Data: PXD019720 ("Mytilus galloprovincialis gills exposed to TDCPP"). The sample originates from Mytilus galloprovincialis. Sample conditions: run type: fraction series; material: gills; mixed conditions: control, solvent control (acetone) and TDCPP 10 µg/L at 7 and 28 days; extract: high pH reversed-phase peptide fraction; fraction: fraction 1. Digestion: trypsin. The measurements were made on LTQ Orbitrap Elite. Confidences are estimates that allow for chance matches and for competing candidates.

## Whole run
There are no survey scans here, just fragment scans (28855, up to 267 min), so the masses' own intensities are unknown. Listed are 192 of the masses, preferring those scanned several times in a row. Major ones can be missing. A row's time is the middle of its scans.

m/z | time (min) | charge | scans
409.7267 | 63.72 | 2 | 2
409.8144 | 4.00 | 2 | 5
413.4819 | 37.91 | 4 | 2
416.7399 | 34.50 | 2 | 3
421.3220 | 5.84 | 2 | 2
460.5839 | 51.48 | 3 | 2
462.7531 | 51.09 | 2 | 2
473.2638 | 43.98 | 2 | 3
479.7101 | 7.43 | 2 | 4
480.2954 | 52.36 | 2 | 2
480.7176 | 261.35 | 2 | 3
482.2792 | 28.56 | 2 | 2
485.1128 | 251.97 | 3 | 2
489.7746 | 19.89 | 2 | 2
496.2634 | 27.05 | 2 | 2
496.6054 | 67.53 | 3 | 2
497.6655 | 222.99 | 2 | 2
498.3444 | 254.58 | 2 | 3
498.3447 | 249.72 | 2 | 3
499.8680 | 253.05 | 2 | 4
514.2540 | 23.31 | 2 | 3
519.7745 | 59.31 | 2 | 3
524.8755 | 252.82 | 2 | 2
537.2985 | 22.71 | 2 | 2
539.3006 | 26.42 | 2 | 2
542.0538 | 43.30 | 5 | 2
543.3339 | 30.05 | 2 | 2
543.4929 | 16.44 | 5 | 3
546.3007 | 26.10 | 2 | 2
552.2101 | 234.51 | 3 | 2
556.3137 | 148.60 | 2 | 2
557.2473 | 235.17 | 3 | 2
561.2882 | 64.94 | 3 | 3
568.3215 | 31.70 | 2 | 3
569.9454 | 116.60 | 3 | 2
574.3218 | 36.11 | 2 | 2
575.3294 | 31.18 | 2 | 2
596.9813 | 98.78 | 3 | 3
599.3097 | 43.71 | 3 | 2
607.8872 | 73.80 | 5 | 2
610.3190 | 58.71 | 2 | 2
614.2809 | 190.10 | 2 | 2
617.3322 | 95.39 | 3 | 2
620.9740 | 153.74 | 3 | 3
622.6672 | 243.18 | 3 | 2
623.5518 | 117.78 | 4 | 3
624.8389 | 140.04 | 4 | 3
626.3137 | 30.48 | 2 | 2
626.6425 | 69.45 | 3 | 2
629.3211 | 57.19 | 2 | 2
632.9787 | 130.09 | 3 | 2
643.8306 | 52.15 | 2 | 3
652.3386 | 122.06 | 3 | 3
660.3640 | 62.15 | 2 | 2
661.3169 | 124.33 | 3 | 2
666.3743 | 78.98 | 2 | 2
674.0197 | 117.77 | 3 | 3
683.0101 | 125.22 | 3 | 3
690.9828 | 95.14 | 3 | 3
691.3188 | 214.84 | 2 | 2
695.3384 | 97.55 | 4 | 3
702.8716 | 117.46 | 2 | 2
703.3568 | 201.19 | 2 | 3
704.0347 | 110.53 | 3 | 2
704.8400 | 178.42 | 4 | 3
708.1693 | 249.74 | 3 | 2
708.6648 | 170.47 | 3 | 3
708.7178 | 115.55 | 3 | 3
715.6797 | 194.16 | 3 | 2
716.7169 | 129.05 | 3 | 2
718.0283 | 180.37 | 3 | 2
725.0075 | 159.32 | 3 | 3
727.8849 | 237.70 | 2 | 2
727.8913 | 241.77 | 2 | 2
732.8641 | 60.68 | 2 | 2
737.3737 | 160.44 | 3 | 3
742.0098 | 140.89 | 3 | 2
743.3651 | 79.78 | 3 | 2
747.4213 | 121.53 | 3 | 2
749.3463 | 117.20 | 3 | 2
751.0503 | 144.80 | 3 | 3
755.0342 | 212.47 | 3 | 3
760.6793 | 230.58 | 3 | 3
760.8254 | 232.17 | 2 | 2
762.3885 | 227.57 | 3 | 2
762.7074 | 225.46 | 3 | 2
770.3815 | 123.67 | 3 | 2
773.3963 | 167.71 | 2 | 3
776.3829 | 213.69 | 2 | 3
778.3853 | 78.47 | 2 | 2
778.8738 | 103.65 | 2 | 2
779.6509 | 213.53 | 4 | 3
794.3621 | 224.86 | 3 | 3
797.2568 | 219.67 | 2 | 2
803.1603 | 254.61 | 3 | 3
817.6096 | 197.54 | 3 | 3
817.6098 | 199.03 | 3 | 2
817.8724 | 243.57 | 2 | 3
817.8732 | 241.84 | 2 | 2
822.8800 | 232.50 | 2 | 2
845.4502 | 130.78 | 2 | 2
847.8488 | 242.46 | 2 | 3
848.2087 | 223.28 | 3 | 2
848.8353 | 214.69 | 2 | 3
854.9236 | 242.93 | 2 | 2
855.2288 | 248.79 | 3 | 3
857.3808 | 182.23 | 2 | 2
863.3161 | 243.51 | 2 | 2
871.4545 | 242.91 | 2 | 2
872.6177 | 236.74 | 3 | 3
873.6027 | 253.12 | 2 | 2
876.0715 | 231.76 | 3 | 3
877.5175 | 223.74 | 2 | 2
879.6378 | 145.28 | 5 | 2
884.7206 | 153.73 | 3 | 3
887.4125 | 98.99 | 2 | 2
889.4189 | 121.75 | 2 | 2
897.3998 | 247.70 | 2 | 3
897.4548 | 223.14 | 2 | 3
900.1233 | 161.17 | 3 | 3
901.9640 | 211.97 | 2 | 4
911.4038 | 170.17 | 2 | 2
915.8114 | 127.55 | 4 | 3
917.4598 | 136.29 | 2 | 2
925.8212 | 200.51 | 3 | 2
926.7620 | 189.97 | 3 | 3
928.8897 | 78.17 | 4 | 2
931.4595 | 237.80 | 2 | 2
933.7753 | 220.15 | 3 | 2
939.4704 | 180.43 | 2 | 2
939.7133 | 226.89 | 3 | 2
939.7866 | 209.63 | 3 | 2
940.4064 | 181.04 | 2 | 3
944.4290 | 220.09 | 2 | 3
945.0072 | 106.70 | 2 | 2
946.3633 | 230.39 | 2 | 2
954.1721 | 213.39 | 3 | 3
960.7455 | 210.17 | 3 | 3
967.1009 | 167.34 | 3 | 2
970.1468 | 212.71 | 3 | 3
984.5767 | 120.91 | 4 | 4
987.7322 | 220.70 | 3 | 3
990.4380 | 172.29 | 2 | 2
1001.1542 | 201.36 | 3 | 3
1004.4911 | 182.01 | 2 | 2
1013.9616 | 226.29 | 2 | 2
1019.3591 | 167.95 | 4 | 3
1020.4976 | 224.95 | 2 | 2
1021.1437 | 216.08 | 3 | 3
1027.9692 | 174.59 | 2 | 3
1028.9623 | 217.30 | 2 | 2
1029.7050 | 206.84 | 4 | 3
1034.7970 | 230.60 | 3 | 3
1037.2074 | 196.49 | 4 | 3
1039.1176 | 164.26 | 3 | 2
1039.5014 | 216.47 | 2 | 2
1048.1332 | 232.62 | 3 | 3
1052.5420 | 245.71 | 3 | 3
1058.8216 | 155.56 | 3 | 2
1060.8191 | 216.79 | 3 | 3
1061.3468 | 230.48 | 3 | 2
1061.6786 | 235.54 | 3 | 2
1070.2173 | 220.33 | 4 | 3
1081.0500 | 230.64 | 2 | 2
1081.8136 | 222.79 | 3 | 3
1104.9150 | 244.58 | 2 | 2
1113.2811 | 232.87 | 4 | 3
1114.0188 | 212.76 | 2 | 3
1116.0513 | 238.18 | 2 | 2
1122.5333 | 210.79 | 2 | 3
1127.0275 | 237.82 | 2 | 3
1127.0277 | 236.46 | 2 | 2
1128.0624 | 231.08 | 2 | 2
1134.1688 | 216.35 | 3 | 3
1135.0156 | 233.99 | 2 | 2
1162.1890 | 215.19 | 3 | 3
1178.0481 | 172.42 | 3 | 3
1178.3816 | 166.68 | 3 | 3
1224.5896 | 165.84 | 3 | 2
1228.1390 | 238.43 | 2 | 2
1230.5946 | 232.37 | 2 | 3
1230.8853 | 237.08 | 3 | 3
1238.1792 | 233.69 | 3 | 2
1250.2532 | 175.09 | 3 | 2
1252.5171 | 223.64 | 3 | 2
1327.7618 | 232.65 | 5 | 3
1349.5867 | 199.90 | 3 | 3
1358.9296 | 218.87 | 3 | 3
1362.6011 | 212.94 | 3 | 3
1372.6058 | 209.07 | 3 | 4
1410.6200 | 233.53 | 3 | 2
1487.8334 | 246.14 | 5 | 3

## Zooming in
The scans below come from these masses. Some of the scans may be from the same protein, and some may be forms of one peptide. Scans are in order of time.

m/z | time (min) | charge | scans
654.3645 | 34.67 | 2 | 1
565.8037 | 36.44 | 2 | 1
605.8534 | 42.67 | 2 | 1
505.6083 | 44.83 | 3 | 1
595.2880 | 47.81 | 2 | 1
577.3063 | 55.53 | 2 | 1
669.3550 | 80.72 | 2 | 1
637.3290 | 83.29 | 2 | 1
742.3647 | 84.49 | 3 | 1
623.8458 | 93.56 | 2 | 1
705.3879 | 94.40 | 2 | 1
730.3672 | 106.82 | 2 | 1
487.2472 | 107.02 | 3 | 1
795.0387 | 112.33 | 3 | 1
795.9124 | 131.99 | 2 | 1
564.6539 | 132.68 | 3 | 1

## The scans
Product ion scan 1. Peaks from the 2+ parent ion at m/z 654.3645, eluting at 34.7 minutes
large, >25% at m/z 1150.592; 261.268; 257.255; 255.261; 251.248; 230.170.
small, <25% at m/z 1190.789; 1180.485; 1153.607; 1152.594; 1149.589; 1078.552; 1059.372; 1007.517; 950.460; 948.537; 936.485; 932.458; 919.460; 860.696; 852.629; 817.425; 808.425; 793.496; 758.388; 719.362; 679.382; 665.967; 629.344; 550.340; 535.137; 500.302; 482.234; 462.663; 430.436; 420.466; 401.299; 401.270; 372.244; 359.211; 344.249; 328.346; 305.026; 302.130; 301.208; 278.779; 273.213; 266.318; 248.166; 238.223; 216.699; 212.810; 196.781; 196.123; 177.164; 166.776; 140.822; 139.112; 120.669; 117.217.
Peptide call: (tmt)-AAQEESSK(tmt) (prob. 99%)
From: Zinc finger protein DZIP1 (MGAL_10B065445, A0A8B6BPY5)
What each peak is: 230.170 (cleaved tag), 273.213 (a(1)), 301.208 (b(1)), 344.249 (a(2)), 372.244 (b(2)), 500.302 (b(3)), 550.340 (y(3)), 629.344 (b(4)), 679.382 (y(4)), 758.388 (b(5)), 808.425 (y(5)), 919.460 (y(6)-17), 932.458 (b(7)), 936.485 (y(6)), 1007.517 (y(7))

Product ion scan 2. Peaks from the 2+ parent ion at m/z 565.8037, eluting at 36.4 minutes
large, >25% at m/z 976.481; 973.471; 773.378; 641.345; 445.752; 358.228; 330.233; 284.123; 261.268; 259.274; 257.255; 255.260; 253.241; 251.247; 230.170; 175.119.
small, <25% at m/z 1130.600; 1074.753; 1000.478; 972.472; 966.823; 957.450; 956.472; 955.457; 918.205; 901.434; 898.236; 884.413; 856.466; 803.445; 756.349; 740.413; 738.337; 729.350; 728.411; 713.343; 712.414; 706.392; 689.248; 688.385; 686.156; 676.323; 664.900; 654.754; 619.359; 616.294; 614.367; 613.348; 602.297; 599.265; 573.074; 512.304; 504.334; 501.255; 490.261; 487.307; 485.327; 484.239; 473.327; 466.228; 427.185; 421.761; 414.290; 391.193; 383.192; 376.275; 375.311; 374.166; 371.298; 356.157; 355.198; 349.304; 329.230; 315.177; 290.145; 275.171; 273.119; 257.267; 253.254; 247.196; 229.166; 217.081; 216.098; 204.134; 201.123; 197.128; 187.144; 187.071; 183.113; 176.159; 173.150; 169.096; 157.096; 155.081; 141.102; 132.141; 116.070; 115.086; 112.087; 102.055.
Peptide call: (tmt)-QPGEVTDR (prob. 99%)
From: EF-hand domain-containing family member C2 (MGAL_10B086786, A0A8B6FB46)
What each peak is: 102.055 (E immonium), 112.087 (R-17 immonium), 175.119 (y(1)), 230.170 (cleaved tag), 273.119 (y(2)-17), 284.123 (internal PGE), 290.145 (y(2)), 330.233 (a(1)), 358.228 (b(1)), 374.166 (y(3)-17), 383.192 (internal PGEV), 391.193 (y(3)), 484.239 (internal PGEVT), 490.261 (y(4)), 512.304 (b(3)), 599.265 (internal PGEVTD), 613.348 (a(4)), 641.345 (b(4)), 676.323 (y(6)), 712.414 (a(5)), 740.413 (b(5)), 756.349 (y(7)-17), 773.378 (y(7)), 1130.600 (prec)

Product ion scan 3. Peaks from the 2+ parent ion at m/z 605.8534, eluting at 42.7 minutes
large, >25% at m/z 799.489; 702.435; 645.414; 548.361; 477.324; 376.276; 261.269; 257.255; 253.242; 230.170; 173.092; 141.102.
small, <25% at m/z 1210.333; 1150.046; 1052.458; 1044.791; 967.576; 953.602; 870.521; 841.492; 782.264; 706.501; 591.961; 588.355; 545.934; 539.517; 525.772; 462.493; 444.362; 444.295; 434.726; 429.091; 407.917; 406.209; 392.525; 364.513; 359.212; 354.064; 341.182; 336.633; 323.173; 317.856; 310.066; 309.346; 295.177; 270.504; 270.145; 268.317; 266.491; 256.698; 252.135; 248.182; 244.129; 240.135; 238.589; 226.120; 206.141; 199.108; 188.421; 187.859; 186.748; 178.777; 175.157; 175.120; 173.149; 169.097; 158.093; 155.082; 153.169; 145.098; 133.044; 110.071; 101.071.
Peptide call: TAAPAPGPATK(tmt) (prob. 99%)
From: Transglutaminase-like domain-containing protein (MGAL_10B086807, A0A8B6H439)
What each peak is: 141.102 (internal AP-28), 145.098 (a(2)), 155.082 (b(2)-18), 169.097 (internal AP), 173.092 (b(2)), 226.120 (b(3)-18), 230.170 (cleaved tag), 240.135 (internal AAP), 244.129 (b(3)), 252.135 (internal PGP), 270.145 (internal PAT), 323.173 (b(4)-18), 341.182 (b(4)), 376.276 (y(1)), 477.324 (y(2)), 548.361 (y(3)), 645.414 (y(4)), 702.435 (y(5)), 799.489 (y(6)), 870.521 (y(7)), 967.576 (y(8))

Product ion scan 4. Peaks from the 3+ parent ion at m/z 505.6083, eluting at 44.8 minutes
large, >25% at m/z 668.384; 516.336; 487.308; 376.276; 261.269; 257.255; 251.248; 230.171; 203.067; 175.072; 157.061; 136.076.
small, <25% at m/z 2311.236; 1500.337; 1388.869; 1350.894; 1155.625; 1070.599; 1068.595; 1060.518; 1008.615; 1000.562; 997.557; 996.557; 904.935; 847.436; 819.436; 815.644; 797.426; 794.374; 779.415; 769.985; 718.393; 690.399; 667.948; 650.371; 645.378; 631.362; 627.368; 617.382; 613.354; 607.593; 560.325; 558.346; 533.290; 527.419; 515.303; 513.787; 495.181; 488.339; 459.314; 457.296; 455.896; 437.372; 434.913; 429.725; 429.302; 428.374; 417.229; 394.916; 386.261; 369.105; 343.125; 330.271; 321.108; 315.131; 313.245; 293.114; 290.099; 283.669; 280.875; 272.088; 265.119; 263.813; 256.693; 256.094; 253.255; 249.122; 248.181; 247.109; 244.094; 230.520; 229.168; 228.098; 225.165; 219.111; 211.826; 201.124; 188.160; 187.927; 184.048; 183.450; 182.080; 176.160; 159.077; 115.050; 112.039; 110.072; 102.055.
Peptide call: SDSAK(tmt)EYEK(tmt) (prob. 99%)
From: Protein disulfide-isomerase (MGAL_10B011470, A0A8B6EJ02)
What each peak is: 102.055 (E immonium), 136.076 (Y immonium), 175.072 (a(2)), 203.067 (b(2)), 230.171 (cleaved tag), 272.088 (b(3)-18), 290.099 (b(3)), 343.125 (b(4)-18), 376.276 (y(1)), 487.308 (y(2)-18), 516.336 (internal SAK(tmt)), 558.346 (internal AK(tmt)E), 631.362 (internal DSAK(tmt)), 645.378 (internal SAK(tmt)E), 650.371 (y(3)-18), 668.384 (y(3)), 690.399 (a(5)), 718.393 (b(5)), 779.415 (y(4)-18), 797.426 (y(4)), 847.436 (b(6))

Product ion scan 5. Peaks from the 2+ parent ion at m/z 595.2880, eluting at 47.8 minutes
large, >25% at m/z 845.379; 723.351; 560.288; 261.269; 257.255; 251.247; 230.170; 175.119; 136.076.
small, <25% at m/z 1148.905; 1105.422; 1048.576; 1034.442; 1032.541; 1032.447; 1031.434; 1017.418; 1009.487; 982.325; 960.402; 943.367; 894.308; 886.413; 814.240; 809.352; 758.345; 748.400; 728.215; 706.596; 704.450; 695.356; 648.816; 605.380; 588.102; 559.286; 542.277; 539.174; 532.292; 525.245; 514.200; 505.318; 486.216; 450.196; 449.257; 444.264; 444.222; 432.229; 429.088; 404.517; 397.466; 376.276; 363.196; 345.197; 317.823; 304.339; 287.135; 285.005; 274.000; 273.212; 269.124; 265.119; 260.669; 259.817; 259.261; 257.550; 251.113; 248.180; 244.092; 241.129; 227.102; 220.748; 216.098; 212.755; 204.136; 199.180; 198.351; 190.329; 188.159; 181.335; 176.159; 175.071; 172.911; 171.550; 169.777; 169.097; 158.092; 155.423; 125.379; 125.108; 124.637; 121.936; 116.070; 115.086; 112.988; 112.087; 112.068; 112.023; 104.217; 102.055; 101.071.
Peptide call: (tmt)-DSQYYER (prob. 98%)
From: YLP motif-containing protein 1 (MGAL_10B065066, A0A8B6HM73)
What each peak is: 101.071 (Q immonium), 102.055 (E immonium), 112.087 (R-17 immonium), 136.076 (Y immonium), 158.092 (y(1)-17), 175.119 (y(1)), 230.170 (cleaved tag), 287.135 (y(2)-17), 345.197 (b(1)), 432.229 (b(2)), 450.196 (y(3)-17), 532.292 (a(3)), 542.277 (b(3)-18), 560.288 (b(3)), 695.356 (a(4)), 723.351 (b(4)), 758.345 (y(5)), 845.379 (y(6)), 886.413 (b(5))

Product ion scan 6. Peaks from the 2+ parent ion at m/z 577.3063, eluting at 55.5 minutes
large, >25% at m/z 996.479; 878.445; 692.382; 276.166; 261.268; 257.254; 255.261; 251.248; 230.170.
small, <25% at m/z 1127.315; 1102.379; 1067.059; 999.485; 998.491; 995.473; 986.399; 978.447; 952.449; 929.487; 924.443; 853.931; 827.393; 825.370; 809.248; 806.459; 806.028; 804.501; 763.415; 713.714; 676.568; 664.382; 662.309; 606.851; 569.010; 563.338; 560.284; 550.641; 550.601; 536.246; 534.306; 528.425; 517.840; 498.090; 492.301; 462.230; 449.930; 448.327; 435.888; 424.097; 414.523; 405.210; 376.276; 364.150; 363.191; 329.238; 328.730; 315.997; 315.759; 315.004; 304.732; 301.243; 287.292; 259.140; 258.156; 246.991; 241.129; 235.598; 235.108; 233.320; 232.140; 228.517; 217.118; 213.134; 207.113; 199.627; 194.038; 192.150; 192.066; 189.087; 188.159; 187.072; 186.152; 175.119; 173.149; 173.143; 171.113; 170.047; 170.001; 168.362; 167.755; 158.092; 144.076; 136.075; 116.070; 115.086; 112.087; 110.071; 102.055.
Peptide call: (tmt)-VYAEADTR (prob. 99%)
From: Phosphoacetylglucosamine mutase (MGAL_10B002635, A0A8B6DE11)
What each peak is: 102.055 (E immonium), 112.087 (R-17 immonium), 136.075 (Y immonium), 158.092 (y(1)-17), 175.119 (y(1)), 230.170 (cleaved tag), 258.156 (y(2)-18), 259.140 (y(2)-17), 276.166 (y(2)), 301.243 (a(1)), 329.238 (b(1)), 364.150 (internal YAE), 462.230 (y(4)), 492.301 (b(2)), 563.338 (b(3)), 662.309 (y(6)), 664.382 (a(4)), 692.382 (b(4)), 763.415 (b(5)), 825.370 (y(7)), 878.445 (b(6))

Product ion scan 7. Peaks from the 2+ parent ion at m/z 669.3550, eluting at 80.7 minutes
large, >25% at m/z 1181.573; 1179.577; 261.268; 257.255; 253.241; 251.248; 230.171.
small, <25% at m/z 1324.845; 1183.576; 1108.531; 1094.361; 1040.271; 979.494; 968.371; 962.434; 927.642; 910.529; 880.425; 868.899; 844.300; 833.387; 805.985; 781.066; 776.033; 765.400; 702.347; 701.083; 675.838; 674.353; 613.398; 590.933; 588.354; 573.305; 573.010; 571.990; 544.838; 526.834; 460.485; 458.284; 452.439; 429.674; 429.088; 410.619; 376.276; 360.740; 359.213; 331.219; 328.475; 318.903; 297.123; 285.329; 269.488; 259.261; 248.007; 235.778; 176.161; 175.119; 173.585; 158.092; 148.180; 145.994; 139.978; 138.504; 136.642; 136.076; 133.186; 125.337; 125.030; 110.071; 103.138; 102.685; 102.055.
Peptide call: (tmt)-EVDEMEK(tmt) (prob. 99%)
From: Splicing factor, proline- and glutamine-rich (MGAL_10B093700, A0A8B6G424)
What each peak is: 102.055 (E immonium), 230.171 (cleaved tag), 331.219 (a(1)), 359.213 (b(1)), 376.276 (y(1)), 458.284 (b(2)), 573.305 (b(3)), 674.353 (a(4)), 702.347 (b(4)), 765.400 (y(4)), 833.387 (b(5)), 880.425 (y(5)), 962.434 (b(6)), 979.494 (y(6))

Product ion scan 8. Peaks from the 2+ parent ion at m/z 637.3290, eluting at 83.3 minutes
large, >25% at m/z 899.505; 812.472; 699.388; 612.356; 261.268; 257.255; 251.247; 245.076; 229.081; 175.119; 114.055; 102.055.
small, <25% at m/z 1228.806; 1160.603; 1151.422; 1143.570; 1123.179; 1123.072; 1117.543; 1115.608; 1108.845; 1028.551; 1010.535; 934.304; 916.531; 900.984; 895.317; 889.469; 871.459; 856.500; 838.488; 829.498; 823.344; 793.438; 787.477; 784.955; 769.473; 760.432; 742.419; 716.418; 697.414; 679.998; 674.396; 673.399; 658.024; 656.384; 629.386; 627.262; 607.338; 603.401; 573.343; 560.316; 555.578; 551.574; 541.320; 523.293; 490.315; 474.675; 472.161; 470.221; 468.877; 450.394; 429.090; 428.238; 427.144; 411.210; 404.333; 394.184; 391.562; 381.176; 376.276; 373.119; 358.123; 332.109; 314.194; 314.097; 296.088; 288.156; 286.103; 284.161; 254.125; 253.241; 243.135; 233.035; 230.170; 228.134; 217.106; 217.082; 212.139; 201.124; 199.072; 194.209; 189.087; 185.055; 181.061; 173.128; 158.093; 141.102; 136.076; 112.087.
Peptide call: (ac)-ADESLSALNRR (prob. 95%)
From: Protein phosphatase 1 regulatory subunit 12B (MGAL_10B027054, A0A8B6GLS2)
What each peak is: 102.055 (E immonium), 112.087 (R-17 immonium), 114.055 (b(1)), 158.093 (y(1)-17), 173.128 (internal SL-28), 175.119 (y(1)), 189.087 (internal ES-28), 199.072 (internal ES-18), 201.124 (internal SL), 217.082 (internal ES), 228.134 (internal LN), 229.081 (b(2)), 245.076 (internal DE), 288.156 (internal SLS), 314.097 (internal DES-18), 314.194 (y(2)-17), 332.109 (internal DES), 358.123 (b(3)), 427.144 (b(4)-18), 428.238 (y(3)-17), 523.293 (y(9)^2), 541.320 (y(4)-17), 612.356 (y(5)-17), 627.262 (b(6)-18), 629.386 (y(5)), 699.388 (y(6)-17), 716.418 (y(6)), 812.472 (y(7)-17), 829.498 (y(7)), 899.505 (y(8)-17), 916.531 (y(8)), 1028.551 (y(9)-17), 1143.570 (y(10)-17), 1160.603 (y(10))

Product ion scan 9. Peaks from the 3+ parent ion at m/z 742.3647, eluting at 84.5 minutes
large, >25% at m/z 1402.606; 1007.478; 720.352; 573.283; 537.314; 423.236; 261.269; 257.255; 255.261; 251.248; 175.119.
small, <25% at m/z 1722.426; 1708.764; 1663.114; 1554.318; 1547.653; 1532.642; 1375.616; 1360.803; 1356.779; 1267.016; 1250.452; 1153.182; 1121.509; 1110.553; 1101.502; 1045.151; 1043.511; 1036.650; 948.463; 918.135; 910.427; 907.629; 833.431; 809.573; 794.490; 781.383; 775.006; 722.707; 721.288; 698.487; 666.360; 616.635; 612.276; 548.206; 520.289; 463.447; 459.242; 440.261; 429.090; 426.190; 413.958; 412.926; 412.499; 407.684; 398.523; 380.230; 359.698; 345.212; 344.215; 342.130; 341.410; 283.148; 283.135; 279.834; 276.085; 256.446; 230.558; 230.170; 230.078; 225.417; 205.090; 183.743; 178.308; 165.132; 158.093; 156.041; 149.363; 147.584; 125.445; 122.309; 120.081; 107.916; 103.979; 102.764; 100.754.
Peptide call: (tmt)-NDNFIDRNPEDEPPPAR (prob. 99%)
From: Erythrocyte membrane protein band 4.1 (MGAL_10B051816, A0A8B6ENJ2)
What each peak is: 120.081 (F immonium), 158.093 (y(1)-17), 175.119 (y(1)), 230.078 (internal DN), 230.170 (cleaved tag), 342.130 (internal PED), 344.215 (b(1)), 423.236 (y(4)-17), 440.261 (y(4)), 459.242 (b(2)), 520.289 (y(5)-17), 537.314 (y(5)), 573.283 (b(3)), 666.360 (y(6)), 720.352 (b(4)), 781.383 (y(7)), 833.431 (b(5)), 910.427 (y(8)), 948.463 (b(6)), 1007.478 (y(9)), 1375.616 (y(12)-17)

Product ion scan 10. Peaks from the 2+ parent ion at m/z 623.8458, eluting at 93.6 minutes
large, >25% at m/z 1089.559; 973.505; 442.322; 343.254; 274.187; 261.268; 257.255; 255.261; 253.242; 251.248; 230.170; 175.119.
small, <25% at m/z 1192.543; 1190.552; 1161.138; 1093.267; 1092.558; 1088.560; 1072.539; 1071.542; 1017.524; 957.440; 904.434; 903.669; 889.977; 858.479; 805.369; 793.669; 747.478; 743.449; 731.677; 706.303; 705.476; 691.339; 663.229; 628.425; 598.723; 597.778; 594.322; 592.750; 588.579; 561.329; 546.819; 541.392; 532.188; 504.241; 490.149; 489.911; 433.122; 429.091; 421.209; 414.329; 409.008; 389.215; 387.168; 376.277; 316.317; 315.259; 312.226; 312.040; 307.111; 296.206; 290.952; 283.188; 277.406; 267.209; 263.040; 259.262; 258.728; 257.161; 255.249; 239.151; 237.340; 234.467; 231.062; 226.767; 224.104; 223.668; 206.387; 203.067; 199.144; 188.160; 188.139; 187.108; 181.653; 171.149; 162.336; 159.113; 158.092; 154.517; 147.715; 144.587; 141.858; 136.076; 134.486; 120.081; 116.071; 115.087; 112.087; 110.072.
Peptide call: (tmt)-LVVSDDDVR (prob. 99%)
From: Selenide, water dikinase (MGAL_10B046055, A0A8B6EP28)
What each peak is: 112.087 (R-17 immonium), 158.092 (y(1)-17), 159.113 (internal VS-28), 171.149 (internal VV-28), 175.119 (y(1)), 187.108 (internal VS), 199.144 (internal VV), 203.067 (internal SD), 230.170 (cleaved tag), 231.062 (internal DD), 257.161 (y(2)-17), 274.187 (y(2)), 315.259 (a(1)), 343.254 (b(1)), 389.215 (y(3)), 414.329 (a(2)), 433.122 (internal SDDD), 442.322 (b(2)), 504.241 (y(4)), 541.392 (b(3)), 628.425 (b(4)), 706.303 (y(6)), 743.449 (b(5)), 805.369 (y(7)), 858.479 (b(6)), 904.434 (y(8)), 973.505 (b(7))

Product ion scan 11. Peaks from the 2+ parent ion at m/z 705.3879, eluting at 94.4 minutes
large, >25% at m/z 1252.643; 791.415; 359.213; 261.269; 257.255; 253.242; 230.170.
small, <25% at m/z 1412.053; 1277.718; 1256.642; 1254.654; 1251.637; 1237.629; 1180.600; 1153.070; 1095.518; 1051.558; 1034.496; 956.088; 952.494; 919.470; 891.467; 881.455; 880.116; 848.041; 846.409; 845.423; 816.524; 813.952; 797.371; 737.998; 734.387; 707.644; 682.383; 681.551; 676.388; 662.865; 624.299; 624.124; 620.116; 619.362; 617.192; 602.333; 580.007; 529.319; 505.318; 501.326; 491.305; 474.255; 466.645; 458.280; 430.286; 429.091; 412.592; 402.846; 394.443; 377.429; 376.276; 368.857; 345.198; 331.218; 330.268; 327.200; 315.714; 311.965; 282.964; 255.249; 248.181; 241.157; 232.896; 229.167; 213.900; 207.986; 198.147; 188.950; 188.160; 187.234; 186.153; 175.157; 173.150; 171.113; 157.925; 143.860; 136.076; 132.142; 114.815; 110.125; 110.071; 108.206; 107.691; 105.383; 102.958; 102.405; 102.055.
Peptide call: (tmt)-EVAFDQDK(tmt) (prob. 99%)
From: Protein disulfide-isomerase (MGAL_10B011470, A0A8B6EJ02)
What each peak is: 102.055 (E immonium), 230.170 (cleaved tag), 331.218 (a(1)), 359.213 (b(1)), 376.276 (y(1)), 430.286 (a(2)), 458.280 (b(2)), 491.305 (y(2)), 501.326 (a(3)), 529.319 (b(3)), 602.333 (y(3)-17), 619.362 (y(3)), 676.388 (b(4)), 734.387 (y(4)), 791.415 (b(5)), 881.455 (y(5)), 919.470 (b(6)), 952.494 (y(6)), 1034.496 (b(7)), 1051.558 (y(7))

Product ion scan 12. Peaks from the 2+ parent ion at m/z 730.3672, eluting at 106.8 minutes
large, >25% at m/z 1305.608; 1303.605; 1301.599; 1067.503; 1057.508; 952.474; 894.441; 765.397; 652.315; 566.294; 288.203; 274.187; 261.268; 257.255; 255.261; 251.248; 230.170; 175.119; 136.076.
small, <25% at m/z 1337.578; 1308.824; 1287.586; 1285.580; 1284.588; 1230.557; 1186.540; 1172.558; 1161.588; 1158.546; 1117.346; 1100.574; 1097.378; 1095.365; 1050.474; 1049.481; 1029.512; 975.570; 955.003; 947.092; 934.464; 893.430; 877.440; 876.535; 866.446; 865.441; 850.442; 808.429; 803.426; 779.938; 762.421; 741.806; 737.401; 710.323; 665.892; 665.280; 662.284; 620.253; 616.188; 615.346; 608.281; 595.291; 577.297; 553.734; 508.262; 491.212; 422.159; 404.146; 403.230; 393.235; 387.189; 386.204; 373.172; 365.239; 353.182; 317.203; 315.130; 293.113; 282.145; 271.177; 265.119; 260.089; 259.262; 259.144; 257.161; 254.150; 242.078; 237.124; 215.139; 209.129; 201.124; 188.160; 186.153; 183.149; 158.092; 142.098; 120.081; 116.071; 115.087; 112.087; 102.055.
Peptide call: (tmt)-YDSGLEYEVR (prob. 99%)
From: Transgelin (MGAL_10B011673, A0A8B6E9J1)
What each peak is: 102.055 (E immonium), 112.087 (R-17 immonium), 136.076 (Y immonium), 158.092 (y(1)-17), 175.119 (y(1)), 230.170 (cleaved tag), 242.078 (internal DSG-18), 257.161 (y(2)-17), 260.089 (internal DSG), 274.187 (y(2)), 365.239 (a(1)), 373.172 (internal DSGL), 386.204 (y(3)-17), 387.189 (internal SGLE), 393.235 (b(1)), 403.230 (y(3)), 404.146 (internal EYE-18), 422.159 (internal EYE), 508.262 (b(2)), 566.294 (y(4)), 595.291 (b(3)), 652.315 (b(4)), 737.401 (a(5)), 765.397 (b(5)), 808.429 (y(6)), 865.441 (y(7)), 866.446 (a(6)), 894.441 (b(6)), 934.464 (y(8)-18), 952.474 (y(8)), 1029.512 (a(7)), 1049.481 (y(9)-18), 1050.474 (y(9)-17), 1057.508 (b(7)), 1067.503 (y(9)), 1158.546 (a(8)), 1186.540 (b(8))

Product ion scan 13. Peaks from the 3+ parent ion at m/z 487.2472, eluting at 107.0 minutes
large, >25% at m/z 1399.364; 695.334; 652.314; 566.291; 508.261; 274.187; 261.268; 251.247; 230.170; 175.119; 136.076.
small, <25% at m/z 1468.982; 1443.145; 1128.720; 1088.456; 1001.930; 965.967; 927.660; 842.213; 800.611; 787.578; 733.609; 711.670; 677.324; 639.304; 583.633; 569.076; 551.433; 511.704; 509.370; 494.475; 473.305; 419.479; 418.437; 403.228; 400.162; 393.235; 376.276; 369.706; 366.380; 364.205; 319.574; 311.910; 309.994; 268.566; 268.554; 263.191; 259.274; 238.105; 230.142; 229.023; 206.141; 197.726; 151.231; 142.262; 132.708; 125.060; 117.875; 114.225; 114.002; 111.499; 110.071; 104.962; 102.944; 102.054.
The same neutral mass as scan 12, in a different charge state and at about the same time. Shared peaks include that scan's b(1), b(2), b(4), y(1), y(2), y(3) and y(4).
Peptide call: (tmt)-YDSGLEYEVR (prob. 99%)
From: Transgelin (MGAL_10B011673, A0A8B6E9J1)
What each peak is: 102.054 (E immonium), 136.076 (Y immonium), 175.119 (y(1)), 230.170 (cleaved tag), 274.187 (y(2)), 393.235 (b(1)), 403.228 (y(3)), 508.261 (b(2)), 566.291 (y(4)), 652.314 (b(4)), 677.324 (y(5)-18), 695.334 (y(5))

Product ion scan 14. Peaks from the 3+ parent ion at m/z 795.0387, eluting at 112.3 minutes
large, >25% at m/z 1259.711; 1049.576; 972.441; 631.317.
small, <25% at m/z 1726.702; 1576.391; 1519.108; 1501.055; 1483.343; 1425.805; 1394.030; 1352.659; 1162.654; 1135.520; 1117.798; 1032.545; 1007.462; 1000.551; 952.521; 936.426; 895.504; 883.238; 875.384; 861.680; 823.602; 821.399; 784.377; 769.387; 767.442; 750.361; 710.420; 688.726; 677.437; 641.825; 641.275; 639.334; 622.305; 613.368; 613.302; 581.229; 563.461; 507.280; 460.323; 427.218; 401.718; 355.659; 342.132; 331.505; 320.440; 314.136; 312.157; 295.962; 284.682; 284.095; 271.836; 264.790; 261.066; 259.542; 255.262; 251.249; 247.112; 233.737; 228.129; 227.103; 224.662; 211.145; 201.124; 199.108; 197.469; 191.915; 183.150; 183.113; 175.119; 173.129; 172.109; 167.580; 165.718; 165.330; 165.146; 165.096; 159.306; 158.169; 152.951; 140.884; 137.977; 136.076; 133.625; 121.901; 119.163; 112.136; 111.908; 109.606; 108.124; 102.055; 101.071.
Peptide call: none found

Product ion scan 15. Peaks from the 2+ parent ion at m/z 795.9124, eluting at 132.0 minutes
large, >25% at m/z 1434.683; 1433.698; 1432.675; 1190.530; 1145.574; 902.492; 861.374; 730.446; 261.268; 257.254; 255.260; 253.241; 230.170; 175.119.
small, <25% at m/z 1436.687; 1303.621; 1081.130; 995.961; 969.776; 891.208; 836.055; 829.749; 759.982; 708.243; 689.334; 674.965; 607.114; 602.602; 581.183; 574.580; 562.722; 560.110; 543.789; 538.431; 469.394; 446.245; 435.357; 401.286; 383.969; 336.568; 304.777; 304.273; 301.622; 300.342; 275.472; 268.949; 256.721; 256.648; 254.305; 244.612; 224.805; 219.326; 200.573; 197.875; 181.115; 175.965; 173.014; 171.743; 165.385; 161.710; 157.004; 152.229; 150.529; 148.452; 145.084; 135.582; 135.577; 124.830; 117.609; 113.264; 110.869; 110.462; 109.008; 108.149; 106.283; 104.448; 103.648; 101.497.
Peptide call: (tmt)-TDQDGDLSELIR (prob. 99%)
From: Uncharacterized protein (MGAL_10B024005, A0A8B6BG88)
What each peak is: 175.119 (y(1)), 230.170 (cleaved tag), 401.286 (y(3)), 446.245 (b(2)), 689.334 (b(4)), 730.446 (y(6)), 861.374 (b(6)), 902.492 (y(8)), 1145.574 (y(10)), 1190.530 (b(9)), 1303.621 (b(10))

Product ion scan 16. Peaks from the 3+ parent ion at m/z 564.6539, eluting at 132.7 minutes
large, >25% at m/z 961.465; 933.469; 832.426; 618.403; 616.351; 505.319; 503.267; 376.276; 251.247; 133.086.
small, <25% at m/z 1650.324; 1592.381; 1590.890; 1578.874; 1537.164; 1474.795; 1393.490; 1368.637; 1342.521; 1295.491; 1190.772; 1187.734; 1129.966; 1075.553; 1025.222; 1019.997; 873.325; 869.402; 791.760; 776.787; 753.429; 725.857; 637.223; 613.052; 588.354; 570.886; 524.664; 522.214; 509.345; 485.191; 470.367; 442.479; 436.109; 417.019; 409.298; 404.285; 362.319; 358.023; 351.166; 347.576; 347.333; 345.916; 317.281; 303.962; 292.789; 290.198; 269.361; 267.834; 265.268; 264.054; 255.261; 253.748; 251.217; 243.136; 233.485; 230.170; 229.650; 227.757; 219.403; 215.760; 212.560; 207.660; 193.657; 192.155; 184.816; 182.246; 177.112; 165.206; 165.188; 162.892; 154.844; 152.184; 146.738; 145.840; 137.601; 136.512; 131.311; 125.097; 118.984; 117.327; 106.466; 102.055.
Peptide call: (tmt)-ESGLTDELIEK(tmt) (prob. 99%)
From: Uncharacterized protein (MGAL_10B012457, A0A8B6BGR1)
What each peak is: 102.055 (E immonium), 230.170 (cleaved tag), 376.276 (y(1)), 503.267 (b(3)), 505.319 (y(2)), 588.354 (a(4)), 616.351 (b(4)), 618.403 (y(3)), 832.426 (b(6)), 933.469 (a(7)), 961.465 (b(7))

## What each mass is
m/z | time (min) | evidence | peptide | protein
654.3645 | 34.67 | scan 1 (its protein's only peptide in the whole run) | (tmt)-AAQEESSK(tmt) | Zinc finger protein DZIP1 (A0A8B6BPY5) (rests on one peptide)
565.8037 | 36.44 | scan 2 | (tmt)-QPGEVTDR | EF-hand domain-containing family member C2 (A0A8B6FB46)
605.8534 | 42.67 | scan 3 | TAAPAPGPATK(tmt) | Transglutaminase-like domain-containing protein (A0A8B6H439)
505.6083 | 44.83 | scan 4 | SDSAK(tmt)EYEK(tmt) | Protein disulfide-isomerase (A0A8B6EJ02)
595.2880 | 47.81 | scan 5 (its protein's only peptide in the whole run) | (tmt)-DSQYYER | YLP motif-containing protein 1 (A0A8B6HM73) (rests on one peptide)
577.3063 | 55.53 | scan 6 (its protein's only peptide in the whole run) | (tmt)-VYAEADTR | Phosphoacetylglucosamine mutase (A0A8B6DE11) (rests on one peptide)
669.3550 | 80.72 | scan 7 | (tmt)-EVDEMEK(tmt) | Splicing factor, proline- and glutamine-rich (A0A8B6G424)
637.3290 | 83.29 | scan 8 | (ac)-ADESLSALNRR | Protein phosphatase 1 regulatory subunit 12B (A0A8B6GLS2)
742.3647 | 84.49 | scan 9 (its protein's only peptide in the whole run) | (tmt)-NDNFIDRNPEDEPPPAR | Erythrocyte membrane protein band 4.1 (A0A8B6ENJ2) (rests on one peptide)
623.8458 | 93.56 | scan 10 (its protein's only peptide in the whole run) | (tmt)-LVVSDDDVR | Selenide, water dikinase (A0A8B6EP28) (rests on one peptide)
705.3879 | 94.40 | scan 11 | (tmt)-EVAFDQDK(tmt) | Protein disulfide-isomerase (A0A8B6EJ02)
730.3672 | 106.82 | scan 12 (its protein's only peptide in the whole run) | (tmt)-YDSGLEYEVR | Transgelin (A0A8B6E9J1) (rests on one peptide)
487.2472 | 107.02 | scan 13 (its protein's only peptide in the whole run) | (tmt)-YDSGLEYEVR | Transgelin (A0A8B6E9J1) (rests on one peptide)
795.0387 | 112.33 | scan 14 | unknown | -
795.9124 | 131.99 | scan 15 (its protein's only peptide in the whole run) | (tmt)-TDQDGDLSELIR | Uncharacterized protein (A0A8B6BG88) (rests on one peptide)
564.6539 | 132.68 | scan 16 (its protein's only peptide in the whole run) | (tmt)-ESGLTDELIEK(tmt) | Uncharacterized protein (A0A8B6BGR1) (rests on one peptide)

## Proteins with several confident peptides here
- Scans 4 and 11: 2 peptides of Protein disulfide-isomerase (MGAL_10B011470, A0A8B6EJ02). These scans cover residues 162-170 and 375-382 of its 497 residues.